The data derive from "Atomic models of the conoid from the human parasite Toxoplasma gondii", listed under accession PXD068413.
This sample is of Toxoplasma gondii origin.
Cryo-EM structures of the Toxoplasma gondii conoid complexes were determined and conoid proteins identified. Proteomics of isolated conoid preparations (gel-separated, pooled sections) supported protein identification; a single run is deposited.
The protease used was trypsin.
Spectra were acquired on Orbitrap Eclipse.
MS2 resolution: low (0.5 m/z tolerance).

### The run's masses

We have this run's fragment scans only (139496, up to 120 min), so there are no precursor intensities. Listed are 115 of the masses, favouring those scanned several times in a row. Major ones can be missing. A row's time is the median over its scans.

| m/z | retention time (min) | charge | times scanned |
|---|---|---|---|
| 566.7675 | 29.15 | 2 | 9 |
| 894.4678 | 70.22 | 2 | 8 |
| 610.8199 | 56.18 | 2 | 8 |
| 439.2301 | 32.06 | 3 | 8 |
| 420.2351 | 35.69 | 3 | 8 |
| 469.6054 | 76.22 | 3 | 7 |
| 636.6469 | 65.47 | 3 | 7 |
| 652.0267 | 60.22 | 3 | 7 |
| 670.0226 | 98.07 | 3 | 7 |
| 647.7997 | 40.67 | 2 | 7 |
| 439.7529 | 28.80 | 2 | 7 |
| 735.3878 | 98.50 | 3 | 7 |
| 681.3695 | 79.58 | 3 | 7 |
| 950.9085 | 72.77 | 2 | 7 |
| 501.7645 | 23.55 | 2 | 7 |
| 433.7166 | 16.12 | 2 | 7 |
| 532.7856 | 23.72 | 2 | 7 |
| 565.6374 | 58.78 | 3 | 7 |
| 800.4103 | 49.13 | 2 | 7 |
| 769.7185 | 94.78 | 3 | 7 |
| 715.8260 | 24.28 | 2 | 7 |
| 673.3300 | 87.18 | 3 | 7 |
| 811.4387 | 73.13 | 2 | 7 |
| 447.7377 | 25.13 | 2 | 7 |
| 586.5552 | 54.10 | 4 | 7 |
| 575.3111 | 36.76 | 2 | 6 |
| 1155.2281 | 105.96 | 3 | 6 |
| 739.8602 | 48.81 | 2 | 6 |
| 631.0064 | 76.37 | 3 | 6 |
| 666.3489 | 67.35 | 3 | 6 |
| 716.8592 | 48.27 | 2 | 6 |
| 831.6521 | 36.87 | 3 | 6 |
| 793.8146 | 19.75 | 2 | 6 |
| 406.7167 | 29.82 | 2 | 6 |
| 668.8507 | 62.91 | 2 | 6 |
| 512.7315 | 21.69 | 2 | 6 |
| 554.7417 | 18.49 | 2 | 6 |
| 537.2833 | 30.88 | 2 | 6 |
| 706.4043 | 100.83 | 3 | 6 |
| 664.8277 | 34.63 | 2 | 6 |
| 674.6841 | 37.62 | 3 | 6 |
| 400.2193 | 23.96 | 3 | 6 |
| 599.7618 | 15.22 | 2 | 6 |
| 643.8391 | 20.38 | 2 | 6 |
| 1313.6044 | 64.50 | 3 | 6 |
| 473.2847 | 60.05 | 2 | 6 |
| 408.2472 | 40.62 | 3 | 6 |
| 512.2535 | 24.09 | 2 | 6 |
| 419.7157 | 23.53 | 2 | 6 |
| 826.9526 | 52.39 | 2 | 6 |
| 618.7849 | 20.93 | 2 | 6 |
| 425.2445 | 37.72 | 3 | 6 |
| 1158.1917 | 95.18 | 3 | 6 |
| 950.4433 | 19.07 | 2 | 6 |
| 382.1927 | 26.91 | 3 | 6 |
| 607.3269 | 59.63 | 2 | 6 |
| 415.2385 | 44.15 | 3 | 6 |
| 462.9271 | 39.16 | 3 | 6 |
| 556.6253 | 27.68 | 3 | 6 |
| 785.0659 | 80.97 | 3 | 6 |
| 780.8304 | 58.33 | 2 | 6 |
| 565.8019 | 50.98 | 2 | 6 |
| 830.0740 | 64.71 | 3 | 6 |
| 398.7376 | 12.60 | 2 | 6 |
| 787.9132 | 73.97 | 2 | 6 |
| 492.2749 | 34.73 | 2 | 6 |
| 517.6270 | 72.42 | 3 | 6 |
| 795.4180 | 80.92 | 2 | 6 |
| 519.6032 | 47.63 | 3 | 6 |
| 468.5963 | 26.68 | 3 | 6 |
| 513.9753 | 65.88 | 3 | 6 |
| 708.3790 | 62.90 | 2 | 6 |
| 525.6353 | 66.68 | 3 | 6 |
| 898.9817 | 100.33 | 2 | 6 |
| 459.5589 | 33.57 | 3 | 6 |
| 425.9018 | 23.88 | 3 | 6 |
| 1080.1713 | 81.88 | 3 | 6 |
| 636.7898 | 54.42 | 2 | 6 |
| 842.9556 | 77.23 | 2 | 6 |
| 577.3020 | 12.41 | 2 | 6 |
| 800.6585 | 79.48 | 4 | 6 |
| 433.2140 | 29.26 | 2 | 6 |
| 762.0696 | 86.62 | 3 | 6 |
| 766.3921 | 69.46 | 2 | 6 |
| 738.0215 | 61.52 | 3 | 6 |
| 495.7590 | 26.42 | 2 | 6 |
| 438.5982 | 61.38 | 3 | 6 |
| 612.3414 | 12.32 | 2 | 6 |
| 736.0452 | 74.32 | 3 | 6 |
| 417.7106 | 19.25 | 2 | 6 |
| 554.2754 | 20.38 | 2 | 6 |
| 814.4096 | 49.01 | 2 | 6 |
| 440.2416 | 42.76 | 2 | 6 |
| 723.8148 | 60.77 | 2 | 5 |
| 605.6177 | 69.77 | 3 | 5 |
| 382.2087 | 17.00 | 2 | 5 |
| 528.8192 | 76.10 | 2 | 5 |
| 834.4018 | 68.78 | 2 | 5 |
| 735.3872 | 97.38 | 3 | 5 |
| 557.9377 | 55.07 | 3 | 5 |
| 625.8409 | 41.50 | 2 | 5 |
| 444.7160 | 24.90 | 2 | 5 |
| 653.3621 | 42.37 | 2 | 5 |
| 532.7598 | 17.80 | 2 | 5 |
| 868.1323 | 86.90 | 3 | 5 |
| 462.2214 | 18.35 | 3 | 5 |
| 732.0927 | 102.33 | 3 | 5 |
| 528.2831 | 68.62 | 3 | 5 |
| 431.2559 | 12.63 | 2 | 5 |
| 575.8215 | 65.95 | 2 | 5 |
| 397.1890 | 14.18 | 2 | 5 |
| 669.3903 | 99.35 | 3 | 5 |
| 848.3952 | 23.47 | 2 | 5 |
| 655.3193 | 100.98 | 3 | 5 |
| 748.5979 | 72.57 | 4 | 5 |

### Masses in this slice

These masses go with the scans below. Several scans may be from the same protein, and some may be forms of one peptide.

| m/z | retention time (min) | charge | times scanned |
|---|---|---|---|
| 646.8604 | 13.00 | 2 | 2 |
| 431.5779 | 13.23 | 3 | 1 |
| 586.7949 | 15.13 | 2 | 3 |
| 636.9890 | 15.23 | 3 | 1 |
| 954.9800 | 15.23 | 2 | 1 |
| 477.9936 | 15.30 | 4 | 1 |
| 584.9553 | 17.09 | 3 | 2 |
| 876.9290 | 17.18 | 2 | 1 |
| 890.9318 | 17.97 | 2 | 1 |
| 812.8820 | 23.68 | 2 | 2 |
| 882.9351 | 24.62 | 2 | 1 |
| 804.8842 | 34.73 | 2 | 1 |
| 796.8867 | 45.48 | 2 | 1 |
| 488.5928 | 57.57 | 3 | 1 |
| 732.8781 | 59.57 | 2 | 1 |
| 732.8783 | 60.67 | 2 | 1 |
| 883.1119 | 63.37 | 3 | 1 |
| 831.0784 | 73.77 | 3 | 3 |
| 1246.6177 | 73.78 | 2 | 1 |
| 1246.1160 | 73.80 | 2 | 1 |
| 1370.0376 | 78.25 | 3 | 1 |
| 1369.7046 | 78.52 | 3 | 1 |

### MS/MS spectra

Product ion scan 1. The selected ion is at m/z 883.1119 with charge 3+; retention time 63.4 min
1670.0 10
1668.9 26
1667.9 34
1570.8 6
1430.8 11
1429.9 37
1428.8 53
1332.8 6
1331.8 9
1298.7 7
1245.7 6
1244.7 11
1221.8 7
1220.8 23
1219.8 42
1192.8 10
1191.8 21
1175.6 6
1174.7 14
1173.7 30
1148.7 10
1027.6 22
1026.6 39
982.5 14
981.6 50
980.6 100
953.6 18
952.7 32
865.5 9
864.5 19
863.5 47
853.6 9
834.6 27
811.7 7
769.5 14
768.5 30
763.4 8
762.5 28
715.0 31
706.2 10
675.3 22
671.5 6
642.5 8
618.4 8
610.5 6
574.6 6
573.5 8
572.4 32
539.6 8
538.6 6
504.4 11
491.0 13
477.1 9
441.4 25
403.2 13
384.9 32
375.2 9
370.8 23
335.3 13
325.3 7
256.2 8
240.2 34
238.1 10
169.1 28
Annotation: b6++ at 335.3 | b7++ at 384.9 | y4 at 403.2 | b8++ at 441.4 | b9++ at 491.0 | y5 at 504.4 | b10++ at 539.6 | b5 at 572.4 | b5 isotope at 573.5 | b12++ at 610.5 | y6 at 618.4 | y7 at 675.3 | y14-H2O++ at 706.2 | y14++ at 715.0 | y8 at 762.5 | y8 isotope at 763.4 | b7 at 768.5 | b7 isotope at 769.5 | b16++ at 811.7 | y17++ at 834.6 | a8 at 853.6 | y9 at 863.5 | a9 at 952.7 | b9 at 980.6 | b9 isotope at 981.6 | y10 at 1026.6 | y10 isotope at 1027.6 | b11 at 1148.7 | y11 at 1173.7 | y11 isotope at 1174.7 | a12 at 1191.8 | b12 at 1219.8 | b12 isotope at 1220.8 | y12 at 1244.7 | y12 isotope at 1245.7 | b13-H2O at 1298.7 | y13 at 1331.8 | y13 isotope at 1332.8 | y14 at 1428.8 | y14 isotope at 1429.9 | y16 at 1570.8 | y17 at 1667.9 | y17 isotope at 1668.9
First choice: REASQPVLVPAAPSAFYTSGNTGGNR [0.99]
Protein: Uncharacterized protein (TGME49_320030, A0A125YRH1)

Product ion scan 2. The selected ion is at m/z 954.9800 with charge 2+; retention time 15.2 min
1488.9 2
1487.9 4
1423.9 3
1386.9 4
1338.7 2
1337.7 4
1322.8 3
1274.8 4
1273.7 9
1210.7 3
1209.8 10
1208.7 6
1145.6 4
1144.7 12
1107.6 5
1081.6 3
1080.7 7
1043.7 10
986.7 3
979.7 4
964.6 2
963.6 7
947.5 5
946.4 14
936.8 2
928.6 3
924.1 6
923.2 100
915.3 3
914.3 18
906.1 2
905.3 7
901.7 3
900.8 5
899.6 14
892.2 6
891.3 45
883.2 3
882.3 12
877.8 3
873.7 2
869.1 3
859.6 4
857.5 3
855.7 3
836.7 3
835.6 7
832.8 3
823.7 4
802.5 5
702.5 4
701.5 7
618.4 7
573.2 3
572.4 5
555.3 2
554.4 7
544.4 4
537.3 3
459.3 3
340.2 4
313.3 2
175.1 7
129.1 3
Annotation: y1 at 175.1 | b4-H2O at 340.2 | b5 at 459.3 | a6 at 544.4 | b6-H2O at 554.4 | b6 at 572.4 | y5 at 618.4 | b8 at 802.5 | b9 at 859.6 | y17-H2O++ at 882.3 | y17++ at 891.3 | b10-H2O at 928.6 | y8 at 963.6 | y8 isotope at 964.6 | b11 at 1043.7 | y10 at 1107.6 | y11 at 1208.7 | b13-H2O at 1273.7 | y12 at 1337.7 | y12 isotope at 1338.7
First choice: KAGTTLETGSPM[Oxidation]TPAM[Oxidation]KR [0.99]
Protein: Uncharacterized protein (TGME49_320030, A0A125YRH1)

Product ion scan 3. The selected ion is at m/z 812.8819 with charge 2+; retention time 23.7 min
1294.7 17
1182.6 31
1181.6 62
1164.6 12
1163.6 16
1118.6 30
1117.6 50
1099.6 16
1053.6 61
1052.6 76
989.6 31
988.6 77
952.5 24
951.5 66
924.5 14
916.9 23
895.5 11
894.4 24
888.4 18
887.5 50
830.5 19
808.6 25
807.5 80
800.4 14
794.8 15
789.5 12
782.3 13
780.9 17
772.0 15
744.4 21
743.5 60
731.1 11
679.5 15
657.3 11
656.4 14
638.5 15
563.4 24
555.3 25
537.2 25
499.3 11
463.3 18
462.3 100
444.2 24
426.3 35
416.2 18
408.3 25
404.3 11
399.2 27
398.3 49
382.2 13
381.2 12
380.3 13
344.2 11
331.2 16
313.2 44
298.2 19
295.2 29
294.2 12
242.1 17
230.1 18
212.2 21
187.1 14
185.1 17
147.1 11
Annotation: y1 at 147.1 | b3-H2O at 212.2 | b3 at 230.1 | y2 at 294.2 | b4-H2O at 313.2 | b4 at 331.2 | a5 at 416.2 | b5-H2O at 426.3 | b5 or y4-H2O at 444.2 | y4 at 462.3 | y4 isotope at 463.3 | b6-H2O at 555.3 | y5 at 563.4 | b7-H2O at 656.4 | y7-H2O at 789.5 | b9-H2O at 800.4 | y7 at 807.5 | y7 isotope at 808.6 | y8 at 894.4 | y8 isotope at 895.5 | y9 at 951.5 | y9 isotope at 952.5 | y10 at 1052.6 | y10 isotope at 1053.6 | b12 at 1163.6 | b12 isotope at 1164.6 | y11 at 1181.6 | y11 isotope at 1182.6 | y12 at 1294.7
First choice: AGTTLETGSPM[Oxidation]TPAM[Oxidation]K [0.99]
Protein: Uncharacterized protein (TGME49_320030, A0A125YRH1)

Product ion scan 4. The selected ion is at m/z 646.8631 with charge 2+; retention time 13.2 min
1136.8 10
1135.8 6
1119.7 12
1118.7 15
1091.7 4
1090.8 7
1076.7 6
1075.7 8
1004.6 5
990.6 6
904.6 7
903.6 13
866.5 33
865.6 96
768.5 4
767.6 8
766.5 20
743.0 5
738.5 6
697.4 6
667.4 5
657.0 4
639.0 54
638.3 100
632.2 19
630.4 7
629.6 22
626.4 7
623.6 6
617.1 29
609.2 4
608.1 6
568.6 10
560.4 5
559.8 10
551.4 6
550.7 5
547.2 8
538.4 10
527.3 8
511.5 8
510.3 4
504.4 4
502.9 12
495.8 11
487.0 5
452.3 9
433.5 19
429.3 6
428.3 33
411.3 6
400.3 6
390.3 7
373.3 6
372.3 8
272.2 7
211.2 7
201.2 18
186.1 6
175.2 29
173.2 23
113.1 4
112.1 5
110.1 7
Annotation: H immonium at 110.1 | a2 at 173.2 | y1 at 175.2 | b2 at 201.2 | b3 at 272.2 | y3-H2O at 372.3 | y3 at 390.3 | a4 at 400.3 | b4-NH3 at 411.3 | b4 at 428.3 | b4 isotope at 429.3 | y8++ at 433.5 | b9++ at 452.3 | b10++ at 495.8 | y4-NH3 at 510.3 | y9++ at 511.5 | y4 at 527.3 | y10++ at 547.2 | y5 at 626.4 | precursor-H2O++ at 638.3 | b7 at 667.4 | y6 at 697.4 | a8 at 738.5 | b8 at 766.5 | b8 isotope at 767.6 | y8 at 865.6 | y8 isotope at 866.5 | b9 at 903.6 | b9 isotope at 904.6 | b10 at 990.6 | y9-NH3 at 1004.6 | y10-NH3 at 1075.7 | y10-NH3 isotope at 1076.7 | b11 at 1118.7 | b11 isotope at 1119.7
First choice: SLARPAAVHSQR [0.99]
Protein: Uncharacterized protein (TGME49_320030, A0A125YRH1)

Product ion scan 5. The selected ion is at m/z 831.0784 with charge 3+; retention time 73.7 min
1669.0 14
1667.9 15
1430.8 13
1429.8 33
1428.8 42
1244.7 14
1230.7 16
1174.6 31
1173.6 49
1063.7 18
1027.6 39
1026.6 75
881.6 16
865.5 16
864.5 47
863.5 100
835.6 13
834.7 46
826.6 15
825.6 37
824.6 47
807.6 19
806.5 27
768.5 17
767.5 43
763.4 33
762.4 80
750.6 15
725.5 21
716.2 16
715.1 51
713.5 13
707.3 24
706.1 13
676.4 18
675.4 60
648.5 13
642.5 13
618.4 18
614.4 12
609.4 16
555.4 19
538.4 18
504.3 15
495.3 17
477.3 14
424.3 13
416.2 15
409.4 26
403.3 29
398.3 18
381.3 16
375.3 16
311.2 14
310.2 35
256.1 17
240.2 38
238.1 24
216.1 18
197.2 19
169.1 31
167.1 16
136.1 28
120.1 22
Compared with scan 1, the neutral mass is about 156.10 Da lighter. Shared peaks include that scan's y9, y10, y11, y12, y14, y14++, y17 and y17++. Moved by the same mass: that scan's b5 to 416.2 (b4 here), b9 to 824.6 (b8 here), b12 to 1063.7 (b11 here).
Annotation: F immonium at 120.1 | Y immonium at 136.1 | b4-H2O at 398.3 | y4 at 403.3 | b4 at 416.2 | b5-H2O at 495.3 | y5 at 504.3 | y6 at 618.4 | y7 at 675.4 | y7 isotope at 676.4 | y14-H2O++ at 706.1 | y14++ at 715.1 | b7 at 725.5 | y15++ at 750.6 | y8 at 762.4 | y8 isotope at 763.4 | b8 at 824.6 | y17++ at 834.7 | y9 at 863.5 | y9 isotope at 864.5 | y10 at 1026.6 | y10 isotope at 1027.6 | b11 at 1063.7 | y11 at 1173.6 | y11 isotope at 1174.6 | b13-NH3 at 1230.7 | y12 at 1244.7 | y14 at 1428.8 | y14 isotope at 1429.8 | y17 at 1667.9 | y17 isotope at 1669.0
First choice: EASQPVLVPAAPSAFYTSGNTGGNR [0.99]
Protein: Uncharacterized protein (TGME49_320030, A0A125YRH1)

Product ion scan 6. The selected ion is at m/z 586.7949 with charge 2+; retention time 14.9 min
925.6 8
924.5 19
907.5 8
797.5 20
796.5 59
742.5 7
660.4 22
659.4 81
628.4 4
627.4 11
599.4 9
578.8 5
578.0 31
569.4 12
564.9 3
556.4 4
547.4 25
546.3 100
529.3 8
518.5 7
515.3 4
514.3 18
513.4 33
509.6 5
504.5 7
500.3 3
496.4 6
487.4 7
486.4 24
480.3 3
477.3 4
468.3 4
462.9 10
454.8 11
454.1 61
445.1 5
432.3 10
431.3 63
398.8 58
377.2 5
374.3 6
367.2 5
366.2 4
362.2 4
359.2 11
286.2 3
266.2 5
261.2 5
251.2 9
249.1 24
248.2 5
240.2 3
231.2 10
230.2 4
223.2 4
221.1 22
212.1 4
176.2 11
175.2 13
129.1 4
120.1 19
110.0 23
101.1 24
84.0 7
Annotation: H immonium at 110.0 | y1 at 175.2 | a2 at 221.1 | b2-H2O at 231.2 | b2 at 249.1 | y2-NH3 at 286.2 | b3-H2O at 359.2 | y3 at 374.3 | b3 at 377.2 | y7++ at 398.8 | y4 at 431.3 | y4 isotope at 432.3 | y8++ at 462.9 | b4-H2O at 496.4 | y9++ at 513.4 | b4 at 514.3 | b4 isotope at 515.3 | y5-NH3 at 529.3 | y5 at 546.3 | y5 isotope at 547.4 | precursor-H2O++ at 578.0 | a5 at 599.4 | b5 at 627.4 | b5 isotope at 628.4 | y6 at 659.4 | y6 isotope at 660.4 | b6 at 742.5 | y7 at 796.5 | y7 isotope at 797.5 | y8-NH3 at 907.5 | y8 at 924.5 | y8 isotope at 925.6
First choice: FTQHLN[Deamidated]GAQR [0.98]
Protein: Uncharacterized protein (TGME49_320030, A0A125YRH1)

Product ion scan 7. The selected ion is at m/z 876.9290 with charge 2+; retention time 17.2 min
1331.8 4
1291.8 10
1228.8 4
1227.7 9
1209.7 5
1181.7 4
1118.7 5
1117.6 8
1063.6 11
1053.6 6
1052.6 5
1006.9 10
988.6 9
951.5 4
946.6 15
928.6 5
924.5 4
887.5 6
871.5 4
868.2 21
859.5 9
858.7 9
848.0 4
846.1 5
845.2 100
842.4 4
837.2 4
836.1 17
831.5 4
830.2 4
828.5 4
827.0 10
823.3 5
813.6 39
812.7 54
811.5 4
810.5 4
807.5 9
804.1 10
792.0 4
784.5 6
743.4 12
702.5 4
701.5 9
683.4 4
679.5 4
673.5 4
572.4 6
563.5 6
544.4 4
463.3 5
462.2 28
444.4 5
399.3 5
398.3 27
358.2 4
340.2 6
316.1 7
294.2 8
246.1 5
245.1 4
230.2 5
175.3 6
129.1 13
Compared with scan 3, this peptide measures about 128.09 Da heavier. The peaks in common include scan 3's y2, y4, y5, y7, y9, y10 and y11. Moved by the same mass: that scan's b3 to 358.2 (b4 here), b12 to 1291.8 (b13 here).
Annotation: y1-H2O at 129.1 | y2 at 294.2 | b4 at 358.2 | y4 at 462.2 | y4 isotope at 463.3 | a6 at 544.4 | y5 at 563.5 | b6 at 572.4 | a7 at 673.5 | b7-H2O at 683.4 | b7 at 701.5 | b7 isotope at 702.5 | b8-H2O at 784.5 | b16++ or y16-H2O++ at 804.1 | y7 at 807.5 | y16++ at 812.7 | b9-NH3 at 842.4 | b9 at 859.5 | precursor-H2O++ at 868.2 | b10-H2O at 928.6 | b10 at 946.6 | y9 at 951.5 | y10 at 1052.6 | y11 at 1181.7 | b13 at 1291.8
First choice: KAGTTLETGSPM[Oxidation]TPAM[Oxidation]K [0.99]
Protein: Uncharacterized protein (TGME49_320030, A0A125YRH1)

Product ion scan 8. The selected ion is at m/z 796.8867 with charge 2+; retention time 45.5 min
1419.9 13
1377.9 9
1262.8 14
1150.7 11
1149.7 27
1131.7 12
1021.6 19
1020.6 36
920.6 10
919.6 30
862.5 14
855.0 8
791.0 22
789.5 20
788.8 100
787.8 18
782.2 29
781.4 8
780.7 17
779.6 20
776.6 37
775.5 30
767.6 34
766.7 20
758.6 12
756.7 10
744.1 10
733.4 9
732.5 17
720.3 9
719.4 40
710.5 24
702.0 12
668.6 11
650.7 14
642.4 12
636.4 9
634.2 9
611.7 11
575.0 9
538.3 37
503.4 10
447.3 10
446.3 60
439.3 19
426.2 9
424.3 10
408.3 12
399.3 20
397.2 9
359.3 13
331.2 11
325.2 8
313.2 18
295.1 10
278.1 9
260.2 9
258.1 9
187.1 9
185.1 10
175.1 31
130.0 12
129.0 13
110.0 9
Against scan 3, this peptide measures about 31.99 Da lighter. Recurring here: that scan's b4. Shifted by that mass: scan 3's y7 to 775.5, y8 to 862.5, y9 to 919.6, y10 to 1020.6, y11 to 1149.7.
Annotation: b2 at 129.0 | y2-H2O at 260.2 | y2 at 278.1 | b4-H2O at 313.2 | b4 at 331.2 | y4 at 446.3 | y4 isotope at 447.3 | y7 at 775.5 | precursor-NH3++ at 788.8 | y8 at 862.5 | y9 at 919.6 | y9 isotope at 920.6 | y10 at 1020.6 | y10 isotope at 1021.6 | y11 at 1149.7 | y11 isotope at 1150.7 | y12 at 1262.8
First choice: AGTTLETGSPMTPAMK [0.99]
Protein: Uncharacterized protein (TGME49_320030, A0A125YRH1)

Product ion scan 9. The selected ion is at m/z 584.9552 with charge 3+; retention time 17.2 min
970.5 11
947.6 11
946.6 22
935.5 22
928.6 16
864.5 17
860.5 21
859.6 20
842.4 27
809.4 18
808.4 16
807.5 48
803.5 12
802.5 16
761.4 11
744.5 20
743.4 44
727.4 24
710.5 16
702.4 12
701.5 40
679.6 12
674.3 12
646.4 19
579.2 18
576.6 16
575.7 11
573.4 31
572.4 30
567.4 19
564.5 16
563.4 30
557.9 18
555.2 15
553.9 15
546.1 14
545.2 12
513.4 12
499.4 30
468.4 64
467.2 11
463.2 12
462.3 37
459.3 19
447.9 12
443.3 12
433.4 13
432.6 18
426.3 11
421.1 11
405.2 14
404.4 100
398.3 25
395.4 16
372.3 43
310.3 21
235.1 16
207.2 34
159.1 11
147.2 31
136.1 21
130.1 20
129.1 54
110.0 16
Same neutral mass as scan 7, at another charge and at about the same time. The peaks in common include scan 7's b6, b7, b9, b10, y4, y5 and y7.
Annotation: y1-H2O or b3++ at 129.1 | y1 at 147.2 | y7++ at 404.4 | y8++ at 447.9 | b5 at 459.3 | y4 at 462.3 | y4 isotope at 463.2 | b11-H2O++ at 513.4 | y5 at 563.4 | b6 at 572.4 | precursor-H2O+++ at 579.2 | b13++ at 646.4 | b7 at 701.5 | b7 isotope at 702.4 | y6 at 710.5 | b8 at 802.5 | y7 at 807.5 | y7 isotope at 808.4 | b9 at 859.6 | b10-H2O at 928.6 | b10 at 946.6 | b10 isotope at 947.6
First choice: KAGTTLETGSPM[Oxidation]TPAM[Oxidation]K [0.99]
Protein: Uncharacterized protein (TGME49_320030, A0A125YRH1)

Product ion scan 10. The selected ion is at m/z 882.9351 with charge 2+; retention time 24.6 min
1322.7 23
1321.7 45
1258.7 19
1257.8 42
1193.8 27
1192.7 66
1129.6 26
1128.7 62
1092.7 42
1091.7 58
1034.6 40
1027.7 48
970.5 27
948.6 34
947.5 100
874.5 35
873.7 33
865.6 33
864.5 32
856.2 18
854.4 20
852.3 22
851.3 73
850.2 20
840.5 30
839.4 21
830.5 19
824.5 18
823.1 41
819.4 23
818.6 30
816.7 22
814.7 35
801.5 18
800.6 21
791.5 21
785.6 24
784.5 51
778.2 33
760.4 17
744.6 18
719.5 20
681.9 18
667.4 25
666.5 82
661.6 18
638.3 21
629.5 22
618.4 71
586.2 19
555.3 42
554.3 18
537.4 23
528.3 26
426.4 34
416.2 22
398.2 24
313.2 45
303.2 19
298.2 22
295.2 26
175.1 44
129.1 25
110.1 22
Against scan 3, this peptide measures about 140.11 Da heavier. Shifted by that mass: scan 3's y7 to 947.5 (y8 here), y8 to 1034.6 (y9 here), y9 to 1091.7 (y10 here), y10 to 1192.7 (y11 here), y11 to 1321.7 (y12 here).
Annotation: b2 at 129.1 | y1 at 175.1 | y2 or a4 at 303.2 | b4-H2O at 313.2 | b5-H2O at 426.4 | y10-H2O++ at 537.4 | b6-H2O at 555.3 | y5 at 618.4 | y12++ at 661.6 | y6 at 719.5 | b9 at 818.6 | precursor-H2O++ at 873.7 | y8 at 947.5 | y8 isotope at 948.6 | y9 at 1034.6 | y10 at 1091.7 | y10 isotope at 1092.7 | y11 at 1192.7 | y11 isotope at 1193.8 | y12 at 1321.7 | y12 isotope at 1322.7
First choice: AGTTLETGSPMTPAM[Oxidation]KR [0.98]
Protein: Uncharacterized protein (TGME49_320030, A0A125YRH1)

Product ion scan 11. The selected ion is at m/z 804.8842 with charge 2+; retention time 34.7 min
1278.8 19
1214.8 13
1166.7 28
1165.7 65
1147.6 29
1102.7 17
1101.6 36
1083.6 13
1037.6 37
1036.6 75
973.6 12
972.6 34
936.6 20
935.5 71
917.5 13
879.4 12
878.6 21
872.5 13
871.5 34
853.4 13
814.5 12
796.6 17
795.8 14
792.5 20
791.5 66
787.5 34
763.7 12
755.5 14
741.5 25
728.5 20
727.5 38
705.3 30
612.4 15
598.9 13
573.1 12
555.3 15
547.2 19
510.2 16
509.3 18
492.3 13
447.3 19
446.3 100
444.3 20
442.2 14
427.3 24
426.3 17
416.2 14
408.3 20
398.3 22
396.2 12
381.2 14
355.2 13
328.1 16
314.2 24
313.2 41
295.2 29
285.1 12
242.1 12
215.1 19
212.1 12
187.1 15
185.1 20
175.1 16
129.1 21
Against scan 3, this peptide measures about 16.00 Da lighter. Shifted by that mass: scan 3's y4 to 446.3, y5 to 547.2, y7 to 791.5, y8 to 878.6, y9 to 935.5.
Annotation: b2 at 129.1 | b3-H2O at 212.1 | b4-H2O at 313.2 | a5 at 416.2 | b5-H2O at 426.3 | b5 at 444.3 | y4 at 446.3 | y4 isotope at 447.3 | y5 at 547.2 | b6-H2O at 555.3 | y7 at 791.5 | y7 isotope at 792.5 | y8 at 878.6 | y8 isotope at 879.4 | y9-H2O at 917.5 | y9 at 935.5 | y9 isotope at 936.6 | y10 at 1036.6 | y10 isotope at 1037.6 | y11 at 1165.7 | y11 isotope at 1166.7 | y12 at 1278.8
First choice: AGTTLETGSPM[Oxidation]TPAMK [0.99]
Protein: Uncharacterized protein (TGME49_320030, A0A125YRH1)

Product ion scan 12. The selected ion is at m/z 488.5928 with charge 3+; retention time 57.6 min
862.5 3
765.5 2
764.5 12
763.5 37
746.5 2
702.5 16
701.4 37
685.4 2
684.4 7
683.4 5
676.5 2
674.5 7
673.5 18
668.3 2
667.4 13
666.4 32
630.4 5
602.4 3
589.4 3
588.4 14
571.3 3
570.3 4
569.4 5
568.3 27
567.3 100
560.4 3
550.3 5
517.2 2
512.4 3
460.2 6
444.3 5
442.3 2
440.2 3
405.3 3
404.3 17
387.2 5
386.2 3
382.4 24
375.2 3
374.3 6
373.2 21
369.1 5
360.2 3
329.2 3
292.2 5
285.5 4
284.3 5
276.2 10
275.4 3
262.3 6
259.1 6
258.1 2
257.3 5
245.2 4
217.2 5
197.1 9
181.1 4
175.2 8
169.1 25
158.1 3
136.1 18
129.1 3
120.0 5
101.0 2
Annotation: F immonium at 120.0 | Y immonium at 136.1 | y1-NH3 at 158.1 | b2 at 169.1 | y1 at 175.2 | y2 at 276.2 | y6-H2O++ at 373.2 | y6++ at 382.4 | y3 at 404.3 | y3 isotope at 405.3 | b4 at 444.3 | y4-NH3 at 550.3 | y4 at 567.3 | y4 isotope at 568.3 | b6 at 588.4 | b6 isotope at 589.4 | y5 at 666.4 | y5 isotope at 667.4 | a7 at 673.5 | b7-H2O at 683.4 | b7 at 701.4 | b7 isotope at 702.5 | y6 at 763.5 | y6 isotope at 764.5
First choice: APFQSGLPVYQTR [0.99]
Protein: Uncharacterized protein (TGME49_320030, A0A125YRH1)

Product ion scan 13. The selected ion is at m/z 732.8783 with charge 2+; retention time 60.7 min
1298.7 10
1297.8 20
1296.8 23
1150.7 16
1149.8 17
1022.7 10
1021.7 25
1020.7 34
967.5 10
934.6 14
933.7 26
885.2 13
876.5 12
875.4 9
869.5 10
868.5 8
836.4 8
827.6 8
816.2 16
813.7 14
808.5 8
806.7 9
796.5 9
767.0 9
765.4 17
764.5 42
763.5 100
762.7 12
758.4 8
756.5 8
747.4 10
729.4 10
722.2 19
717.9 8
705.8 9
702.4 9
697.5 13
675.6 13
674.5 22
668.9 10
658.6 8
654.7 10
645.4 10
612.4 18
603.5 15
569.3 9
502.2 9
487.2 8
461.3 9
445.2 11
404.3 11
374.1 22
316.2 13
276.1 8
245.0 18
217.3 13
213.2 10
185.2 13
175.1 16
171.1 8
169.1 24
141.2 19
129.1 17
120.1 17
Relative to scan 12, this peptide measures about 0.99 Da heavier. Shared peaks include scan 12's b2, y1, y3 and y6.
Annotation: F immonium at 120.1 | a2 at 141.2 | b2 at 169.1 | y1 at 175.1 | b3 at 316.2 | y3 at 404.3 | b4 at 445.2 | a7 at 674.5 | y12++ at 697.5 | b7 at 702.4 | y6 at 763.5 | y6 isotope at 764.5 | y7 at 876.5 | y8 at 933.7 | y8 isotope at 934.6 | y9 at 1020.7 | y9 isotope at 1021.7 | y10 at 1149.8 | y11 at 1296.8 | y11 isotope at 1297.8
First choice: APFQ[Deamidated]SGLPVYQTR [0.98]
Protein: Uncharacterized protein (TGME49_320030, A0A125YRH1)

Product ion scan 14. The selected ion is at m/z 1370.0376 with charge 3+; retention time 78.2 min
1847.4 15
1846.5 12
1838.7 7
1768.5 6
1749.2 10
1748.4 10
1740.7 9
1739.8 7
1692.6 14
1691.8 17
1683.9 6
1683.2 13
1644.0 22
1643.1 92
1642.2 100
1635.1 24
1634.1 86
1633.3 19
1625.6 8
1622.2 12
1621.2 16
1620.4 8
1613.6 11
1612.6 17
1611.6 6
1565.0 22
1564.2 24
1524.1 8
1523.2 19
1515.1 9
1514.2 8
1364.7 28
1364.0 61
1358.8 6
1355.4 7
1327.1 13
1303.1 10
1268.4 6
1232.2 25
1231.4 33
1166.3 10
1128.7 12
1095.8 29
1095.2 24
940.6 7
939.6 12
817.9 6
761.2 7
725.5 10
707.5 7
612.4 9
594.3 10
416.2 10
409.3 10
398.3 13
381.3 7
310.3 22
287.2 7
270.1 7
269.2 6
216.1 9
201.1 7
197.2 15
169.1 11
Annotation: b2 at 201.1 | b3-H2O at 270.1 | b4-H2O at 398.3 | b4 at 416.2 | b6-H2O at 594.3 | b6 at 612.4 | b7 at 725.5 | y14++ at 761.2 | y15++ at 817.9 | y8 at 939.6 | y8 isotope at 940.6 | y9 at 1095.8 | y33+++ at 1128.7 | y34+++ at 1166.3 | y24-H2O++ or y36+++ at 1231.4 | y39+++ at 1327.1 | precursor-H2O+++ at 1364.0 | y29-H2O++ at 1514.2 | y29++ at 1523.2 | y15 at 1634.1 | y15 isotope at 1635.1 | y32++ at 1642.2 | y33-H2O++ at 1683.2 | y33++ at 1691.8 | y34-H2O++ at 1739.8 | y34++ at 1748.4 | y36++ at 1846.5
First choice: EASQPVLVPAAPSAFYTSGN[Deamidated]TGGNRLPGLSARPPAGQQWR isolated at M+1 [0.30]; or EASQPVLVPAAPSAFYTSGNTGGNRLPGLSARPPAGQ[Deamidated]QWR isolated at M+1 [0.25]; or EASQPVLVPAAPSAFYTSGNTGGNRLPGLSARPPAGQQ[Deamidated]WR isolated at M+1 [0.20]; or EASQPVLVPAAPSAFYTSGNTGGN[Deamidated]RLPGLSARPPAGQQWR isolated at M+1 [0.15]
Protein: Uncharacterized protein (TGME49_320030, A0A125YRH1)

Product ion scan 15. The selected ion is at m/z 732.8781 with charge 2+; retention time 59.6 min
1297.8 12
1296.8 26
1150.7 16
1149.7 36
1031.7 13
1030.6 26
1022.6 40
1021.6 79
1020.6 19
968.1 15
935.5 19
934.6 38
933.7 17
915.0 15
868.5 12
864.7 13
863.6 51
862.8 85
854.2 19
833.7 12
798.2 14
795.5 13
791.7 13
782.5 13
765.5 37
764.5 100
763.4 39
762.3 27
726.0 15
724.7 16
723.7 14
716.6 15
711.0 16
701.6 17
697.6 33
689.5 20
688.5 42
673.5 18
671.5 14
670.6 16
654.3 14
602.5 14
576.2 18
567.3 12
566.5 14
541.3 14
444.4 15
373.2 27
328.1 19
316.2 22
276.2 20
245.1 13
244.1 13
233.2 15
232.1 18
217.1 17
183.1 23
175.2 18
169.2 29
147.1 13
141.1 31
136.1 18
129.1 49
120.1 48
The same precursor as scan 13. A modification may sit on another residue here, which would move the fragments between the two sites. Shared peaks include that scan's b2, b3, y1, y10, y11 and y12++.
Annotation: F immonium at 120.1 | Y immonium at 136.1 | a2 at 141.1 | b2 at 169.2 | y1 at 175.2 | y2 at 276.2 | b3 at 316.2 | b4 at 444.4 | y12-H2O++ at 688.5 | y12++ at 697.6 | y6 at 764.5 | y6 isotope at 765.5 | y8 at 934.6 | y8 isotope at 935.5 | y9 at 1021.6 | y9 isotope at 1022.6 | y10 at 1149.7 | y10 isotope at 1150.7 | y11 at 1296.8 | y11 isotope at 1297.8
First choice: APFQSGLPVYQ[Deamidated]TR [0.55]; or APFQ[Deamidated]SGLPVYQTR [0.10]
Protein: Uncharacterized protein (TGME49_320030, A0A125YRH1), if the peptide is right

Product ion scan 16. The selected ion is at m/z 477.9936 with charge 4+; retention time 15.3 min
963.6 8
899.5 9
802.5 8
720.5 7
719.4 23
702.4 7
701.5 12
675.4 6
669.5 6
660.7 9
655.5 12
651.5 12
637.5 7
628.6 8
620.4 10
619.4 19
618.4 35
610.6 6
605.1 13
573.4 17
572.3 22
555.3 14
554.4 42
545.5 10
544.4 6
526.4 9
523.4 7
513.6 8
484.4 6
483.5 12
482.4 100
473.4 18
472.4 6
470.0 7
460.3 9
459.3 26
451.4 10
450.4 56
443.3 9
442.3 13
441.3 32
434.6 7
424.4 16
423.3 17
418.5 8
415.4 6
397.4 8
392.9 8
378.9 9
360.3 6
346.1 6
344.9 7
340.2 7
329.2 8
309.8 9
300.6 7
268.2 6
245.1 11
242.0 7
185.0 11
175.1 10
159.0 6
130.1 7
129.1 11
Same neutral mass as scan 2, at another charge and at about the same time. Shared peaks include scan 2's b5, b6, b8, y1, y5 and y8.
Annotation: b3++ at 129.1 | y1 at 175.1 | y5++ at 309.8 | b4-H2O at 340.2 | y6++ at 360.3 | b5-H2O at 441.3 | y3 at 450.4 | y3 isotope at 451.4 | b5 at 459.3 | b5 isotope at 460.3 | y8++ at 482.4 | a6 at 544.4 | y10++ at 554.4 | b6 at 572.3 | y11++ at 605.1 | y5 at 618.4 | b13-H2O++ at 637.5 | y12++ at 669.5 | b7 at 701.5 | y6 at 719.4 | y6 isotope at 720.5 | b8 at 802.5 | y8 at 963.6
First choice: KAGTTLETGSPM[Oxidation]TPAM[Oxidation]KR [0.99]
Protein: Uncharacterized protein (TGME49_320030, A0A125YRH1)

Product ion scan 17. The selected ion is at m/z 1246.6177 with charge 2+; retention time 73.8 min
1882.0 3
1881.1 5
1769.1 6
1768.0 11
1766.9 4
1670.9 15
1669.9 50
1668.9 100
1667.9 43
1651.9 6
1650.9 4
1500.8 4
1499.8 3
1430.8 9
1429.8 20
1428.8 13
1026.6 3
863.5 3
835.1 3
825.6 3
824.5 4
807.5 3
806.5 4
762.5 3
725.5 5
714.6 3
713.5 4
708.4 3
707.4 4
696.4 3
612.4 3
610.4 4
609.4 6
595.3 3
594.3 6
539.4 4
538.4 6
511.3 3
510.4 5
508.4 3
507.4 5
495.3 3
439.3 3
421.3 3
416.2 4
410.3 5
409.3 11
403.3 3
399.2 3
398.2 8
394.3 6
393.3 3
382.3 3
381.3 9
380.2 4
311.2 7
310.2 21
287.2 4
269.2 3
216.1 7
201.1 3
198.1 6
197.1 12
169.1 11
Annotation: b2 at 201.1 | b4-H2O at 398.2 | y4 at 403.3 | b4 at 416.2 | b5-H2O at 495.3 | b6-H2O at 594.3 | b6 at 612.4 | b7-H2O at 707.4 | b7 at 725.5 | y8 at 762.5 | b8-H2O at 806.5 | b8 at 824.5 | y9 at 863.5 | y10 at 1026.6 | y14 at 1428.8 | y15 at 1499.8 | y17 at 1667.9 | y18 at 1766.9
First choice: EASQPVLVPAAPSAFYTSGNTGGNR isolated at M+1 [0.90]
Protein: Uncharacterized protein (TGME49_320030, A0A125YRH1)

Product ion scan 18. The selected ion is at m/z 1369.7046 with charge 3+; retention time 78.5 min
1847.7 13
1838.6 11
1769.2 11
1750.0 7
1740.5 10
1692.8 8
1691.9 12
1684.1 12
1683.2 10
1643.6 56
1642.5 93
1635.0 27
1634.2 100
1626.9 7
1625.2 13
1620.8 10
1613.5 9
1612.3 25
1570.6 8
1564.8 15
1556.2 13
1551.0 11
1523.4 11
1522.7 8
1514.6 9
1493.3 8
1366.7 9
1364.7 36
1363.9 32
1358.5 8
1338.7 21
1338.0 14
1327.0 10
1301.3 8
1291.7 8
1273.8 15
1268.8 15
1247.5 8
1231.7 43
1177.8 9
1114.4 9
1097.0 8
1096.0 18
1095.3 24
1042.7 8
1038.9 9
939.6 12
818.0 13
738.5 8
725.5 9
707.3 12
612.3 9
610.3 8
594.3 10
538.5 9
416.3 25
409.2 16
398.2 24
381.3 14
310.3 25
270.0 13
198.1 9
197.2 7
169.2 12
Annotation: -
First choice: unidentified

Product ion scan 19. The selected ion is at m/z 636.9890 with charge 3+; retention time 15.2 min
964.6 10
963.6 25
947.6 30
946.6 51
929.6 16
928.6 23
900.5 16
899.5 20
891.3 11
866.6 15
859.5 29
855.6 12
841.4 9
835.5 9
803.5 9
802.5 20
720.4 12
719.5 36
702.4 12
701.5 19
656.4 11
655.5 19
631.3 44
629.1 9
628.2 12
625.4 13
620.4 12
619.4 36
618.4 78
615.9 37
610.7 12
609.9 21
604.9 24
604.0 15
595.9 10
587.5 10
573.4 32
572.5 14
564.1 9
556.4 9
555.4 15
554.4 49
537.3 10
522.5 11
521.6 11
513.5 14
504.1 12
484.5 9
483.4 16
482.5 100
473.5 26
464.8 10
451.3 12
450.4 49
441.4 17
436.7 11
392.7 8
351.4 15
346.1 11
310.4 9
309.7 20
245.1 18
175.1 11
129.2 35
The same neutral mass as scan 16, in a different charge state and at about the same time. The peaks in common include scan 16's b8, y1, y3, y5, y6, y8, y8++ and y11++.
Annotation: b3++ at 129.2 | y1 at 175.1 | y3 at 450.4 | y3 isotope at 451.3 | b10-H2O++ at 464.8 | y8++ at 482.5 | b11-H2O++ at 513.5 | b11++ at 522.5 | y10++ or b6-H2O at 554.4 | b6 at 572.5 | b12++ or y11-H2O++ at 595.9 | y11++ at 604.9 | y5 at 618.4 | y5 isotope at 619.4 | precursor-H2O+++ at 631.3 | b7 at 701.5 | y6 at 719.5 | y6 isotope at 720.4 | b8 at 802.5 | b8 isotope at 803.5 | y16++ at 855.6 | b9 at 859.5 | y7 at 866.6 | y17++ at 891.3 | b10-H2O at 928.6 | b10-H2O isotope at 929.6 | b10 at 946.6 | b10 isotope at 947.6 | y8 at 963.6 | y8 isotope at 964.6
First choice: KAGTTLETGSPM[Oxidation]TPAM[Oxidation]KR [0.99]
Protein: Uncharacterized protein (TGME49_320030, A0A125YRH1)

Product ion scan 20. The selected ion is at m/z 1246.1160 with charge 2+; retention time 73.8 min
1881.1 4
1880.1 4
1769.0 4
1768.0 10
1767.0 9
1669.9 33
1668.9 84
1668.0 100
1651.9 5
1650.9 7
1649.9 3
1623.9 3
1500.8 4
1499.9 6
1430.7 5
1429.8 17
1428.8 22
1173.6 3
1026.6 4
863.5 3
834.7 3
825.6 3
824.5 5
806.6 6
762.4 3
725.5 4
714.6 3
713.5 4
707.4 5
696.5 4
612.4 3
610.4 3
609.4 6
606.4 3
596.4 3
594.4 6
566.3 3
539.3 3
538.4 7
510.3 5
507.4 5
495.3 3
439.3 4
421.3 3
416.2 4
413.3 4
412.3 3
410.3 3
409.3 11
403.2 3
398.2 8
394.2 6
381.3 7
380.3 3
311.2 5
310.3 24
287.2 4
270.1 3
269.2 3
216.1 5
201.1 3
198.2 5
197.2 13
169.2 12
The same neutral mass as scan 5, in a different charge state and at about the same time. The peaks in common include scan 5's y4, y8, y9, y10, y11, y14, y17 and y17++.
Annotation: b2 at 201.1 | b3-H2O at 270.1 | b4-H2O at 398.2 | y4 at 403.2 | b4 at 416.2 | b5-H2O at 495.3 | b6-H2O at 594.4 | b6 at 612.4 | b7-H2O at 707.4 | b7 at 725.5 | y8 at 762.4 | b8-H2O at 806.6 | b8 at 824.5 | b8 isotope at 825.6 | y17++ at 834.7 | y9 at 863.5 | y10 at 1026.6 | y11 at 1173.6 | y14 at 1428.8 | y14 isotope at 1429.8 | y15 at 1499.9 | y15 isotope at 1500.8 | y17-H2O at 1649.9 | y17-NH3 at 1650.9 | y17-NH3 isotope at 1651.9 | y17 at 1668.0 | y17 isotope at 1668.9 | y18 at 1767.0 | y18 isotope at 1768.0 | y19 at 1880.1 | y19 isotope at 1881.1
First choice: EASQPVLVPAAPSAFYTSGNTGGNR [0.99]
Protein: Uncharacterized protein (TGME49_320030, A0A125YRH1)

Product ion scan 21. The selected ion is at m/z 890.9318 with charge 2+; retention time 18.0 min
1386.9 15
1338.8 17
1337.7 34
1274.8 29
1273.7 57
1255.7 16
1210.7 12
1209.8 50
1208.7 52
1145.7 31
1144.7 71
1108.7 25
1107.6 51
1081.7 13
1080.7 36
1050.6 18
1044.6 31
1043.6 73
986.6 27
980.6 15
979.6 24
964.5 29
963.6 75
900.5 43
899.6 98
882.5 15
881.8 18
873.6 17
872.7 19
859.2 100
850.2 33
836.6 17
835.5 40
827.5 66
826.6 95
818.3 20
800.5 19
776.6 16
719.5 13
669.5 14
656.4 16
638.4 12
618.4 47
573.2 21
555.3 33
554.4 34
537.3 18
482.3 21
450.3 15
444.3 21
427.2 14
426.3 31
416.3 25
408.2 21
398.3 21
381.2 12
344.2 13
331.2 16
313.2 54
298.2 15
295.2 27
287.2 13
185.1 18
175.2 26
Relative to scan 10, this peptide measures about 15.99 Da heavier. The peaks in common include that scan's y1, y5 and y6. Shifted by that mass: scan 10's y8 to 963.6, y9 to 1050.6, y10 to 1107.6, y11 to 1208.7, y12 to 1337.7.
Annotation: y1 at 175.2 | b4-H2O at 313.2 | b4 at 331.2 | a5 at 416.3 | b5-H2O at 426.3 | b5 at 444.3 | y3 at 450.3 | y8++ at 482.3 | y10++ at 554.4 | y5 at 618.4 | b7-H2O at 656.4 | y12++ at 669.5 | y6 at 719.5 | y14++ at 776.6 | b9-H2O at 800.5 | precursor-H2O++ at 881.8 | y8 at 963.6 | y8 isotope at 964.5 | y9 at 1050.6 | y10 at 1107.6 | y10 isotope at 1108.7 | y11 at 1208.7 | y11 isotope at 1209.8 | y12 at 1337.7 | y12 isotope at 1338.8
First choice: AGTTLETGSPM[Oxidation]TPAM[Oxidation]KR [0.99]
Protein: Uncharacterized protein (TGME49_320030, A0A125YRH1)

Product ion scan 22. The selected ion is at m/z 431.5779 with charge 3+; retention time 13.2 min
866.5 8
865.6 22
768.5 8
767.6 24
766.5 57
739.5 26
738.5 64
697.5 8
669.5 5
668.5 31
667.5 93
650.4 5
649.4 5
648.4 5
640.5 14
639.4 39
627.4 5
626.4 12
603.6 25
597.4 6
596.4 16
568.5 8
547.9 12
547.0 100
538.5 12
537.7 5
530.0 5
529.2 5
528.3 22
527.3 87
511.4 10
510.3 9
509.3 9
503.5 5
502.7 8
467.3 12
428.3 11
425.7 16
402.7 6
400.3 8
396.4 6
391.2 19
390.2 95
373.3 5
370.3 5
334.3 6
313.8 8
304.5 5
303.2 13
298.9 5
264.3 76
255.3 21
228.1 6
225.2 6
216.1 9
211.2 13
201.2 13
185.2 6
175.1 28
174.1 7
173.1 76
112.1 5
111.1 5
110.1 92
The same neutral mass as scan 4, at another charge and at about the same time. Recurring here: scan 4's y1, y3, y4, y5, y6, y8, y9++ and y10++.
Annotation: H immonium at 110.1 | a2 at 173.1 | y1 at 175.1 | b2 at 201.2 | y4++ at 264.3 | b6++ at 298.9 | y2 at 303.2 | y5++ at 313.8 | b7++ at 334.3 | y3-NH3 at 373.3 | y3 at 390.2 | y3 isotope at 391.2 | a4 at 400.3 | precursor-H2O+++ at 425.7 | b4 at 428.3 | y4-H2O at 509.3 | y4-NH3 at 510.3 | y9++ at 511.4 | y4 at 527.3 | y4 isotope at 528.3 | y10++ at 547.0 | b6 at 596.4 | b6 isotope at 597.4 | y11++ at 603.6 | y5 at 626.4 | y5 isotope at 627.4 | b7-NH3 at 650.4 | b7 at 667.5 | b7 isotope at 668.5 | y6 at 697.5 | b8 at 766.5 | b8 isotope at 767.6 | y8 at 865.6 | y8 isotope at 866.5
First choice: SLARPAAVHSQR [0.99]
Protein: Uncharacterized protein (TGME49_320030, A0A125YRH1)

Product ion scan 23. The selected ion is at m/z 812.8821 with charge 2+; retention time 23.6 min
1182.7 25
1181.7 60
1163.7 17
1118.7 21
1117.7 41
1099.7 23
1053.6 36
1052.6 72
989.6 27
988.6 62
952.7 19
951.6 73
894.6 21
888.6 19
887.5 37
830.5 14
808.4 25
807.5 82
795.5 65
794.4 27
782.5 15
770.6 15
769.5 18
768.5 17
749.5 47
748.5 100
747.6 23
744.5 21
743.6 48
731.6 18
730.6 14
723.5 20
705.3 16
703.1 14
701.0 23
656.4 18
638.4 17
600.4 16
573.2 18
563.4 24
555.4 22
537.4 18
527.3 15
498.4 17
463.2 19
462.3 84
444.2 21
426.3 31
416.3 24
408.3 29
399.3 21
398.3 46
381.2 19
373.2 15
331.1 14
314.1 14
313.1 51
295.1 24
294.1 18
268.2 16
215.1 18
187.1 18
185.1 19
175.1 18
Same precursor as scan 3 and at about the same time. The peaks in common include scan 3's y2, y4, y5, y7, y8, y9, y10 and y11.
Annotation: y2 at 294.1 | b4 at 331.1 | a5 at 416.3 | y4 at 462.3 | y4 isotope at 463.2 | b6-H2O at 555.4 | y5 at 563.4 | b7-H2O at 656.4 | b8 at 731.6 | y7 at 807.5 | y7 isotope at 808.4 | y8 at 894.6 | y9 at 951.6 | y9 isotope at 952.7 | y10 at 1052.6 | y10 isotope at 1053.6 | b12 at 1163.7 | y11 at 1181.7 | y11 isotope at 1182.7
First choice: AGTTLETGSPM[Oxidation]TPAM[Oxidation]K [0.99]
Protein: Uncharacterized protein (TGME49_320030, A0A125YRH1)

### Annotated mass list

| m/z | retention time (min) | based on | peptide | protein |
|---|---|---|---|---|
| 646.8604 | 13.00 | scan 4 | SLARPAAVHSQR | Uncharacterized protein (A0A125YRH1) |
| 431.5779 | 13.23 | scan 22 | SLARPAAVHSQR | Uncharacterized protein (A0A125YRH1) |
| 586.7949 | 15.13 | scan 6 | FTQHLN[Deamidated]GAQR | Uncharacterized protein (A0A125YRH1) |
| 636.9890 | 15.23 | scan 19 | KAGTTLETGSPM[Oxidation]TPAM[Oxidation]KR | Uncharacterized protein (A0A125YRH1) |
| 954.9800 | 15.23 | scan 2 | KAGTTLETGSPM[Oxidation]TPAM[Oxidation]KR | Uncharacterized protein (A0A125YRH1) |
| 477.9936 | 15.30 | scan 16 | KAGTTLETGSPM[Oxidation]TPAM[Oxidation]KR | Uncharacterized protein (A0A125YRH1) |
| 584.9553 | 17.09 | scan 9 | KAGTTLETGSPM[Oxidation]TPAM[Oxidation]K | Uncharacterized protein (A0A125YRH1) |
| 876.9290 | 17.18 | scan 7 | KAGTTLETGSPM[Oxidation]TPAM[Oxidation]K | Uncharacterized protein (A0A125YRH1) |
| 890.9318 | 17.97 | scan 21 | AGTTLETGSPM[Oxidation]TPAM[Oxidation]KR | Uncharacterized protein (A0A125YRH1) |
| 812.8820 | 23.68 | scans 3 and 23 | AGTTLETGSPM[Oxidation]TPAM[Oxidation]K | Uncharacterized protein (A0A125YRH1) |
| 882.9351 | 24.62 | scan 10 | AGTTLETGSPMTPAM[Oxidation]KR | Uncharacterized protein (A0A125YRH1) |
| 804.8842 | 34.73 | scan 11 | AGTTLETGSPM[Oxidation]TPAMK | Uncharacterized protein (A0A125YRH1) |
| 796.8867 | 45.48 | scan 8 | AGTTLETGSPMTPAMK | Uncharacterized protein (A0A125YRH1) |
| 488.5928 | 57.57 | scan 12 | APFQSGLPVYQTR | Uncharacterized protein (A0A125YRH1) |
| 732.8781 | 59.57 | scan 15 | APFQSGLPVYQ[Deamidated]TR (uncertain) | Uncharacterized protein (A0A125YRH1), if the peptide is right |
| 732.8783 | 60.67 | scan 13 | APFQ[Deamidated]SGLPVYQTR | Uncharacterized protein (A0A125YRH1) |
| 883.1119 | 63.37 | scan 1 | REASQPVLVPAAPSAFYTSGNTGGNR | Uncharacterized protein (A0A125YRH1) |
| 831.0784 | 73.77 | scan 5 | EASQPVLVPAAPSAFYTSGNTGGNR | Uncharacterized protein (A0A125YRH1) |
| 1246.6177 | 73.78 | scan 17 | EASQPVLVPAAPSAFYTSGNTGGNR isolated at M+1 | Uncharacterized protein (A0A125YRH1) |
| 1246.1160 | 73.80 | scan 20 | EASQPVLVPAAPSAFYTSGNTGGNR | Uncharacterized protein (A0A125YRH1) |
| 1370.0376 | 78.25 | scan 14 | EASQPVLVPAAPSAFYTSGN[Deamidated]TGGNRLPGLSARPPAGQQWR isolated at M+1 (uncertain) | Uncharacterized protein (A0A125YRH1) |
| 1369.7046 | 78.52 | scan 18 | no label | - |

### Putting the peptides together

- Scans 1, 2, 3, 4, 5, 6, 7, 8, 9, 10, 11, 12, 13, 14, 16, 17, 19, 20, 21, 22 and 23: 10 peptides of Uncharacterized protein (TGME49_320030, A0A125YRH1). These scans cover residues 412-421, 469-539 and 545-557 of its 752 residues. Scan 15 may belong here too.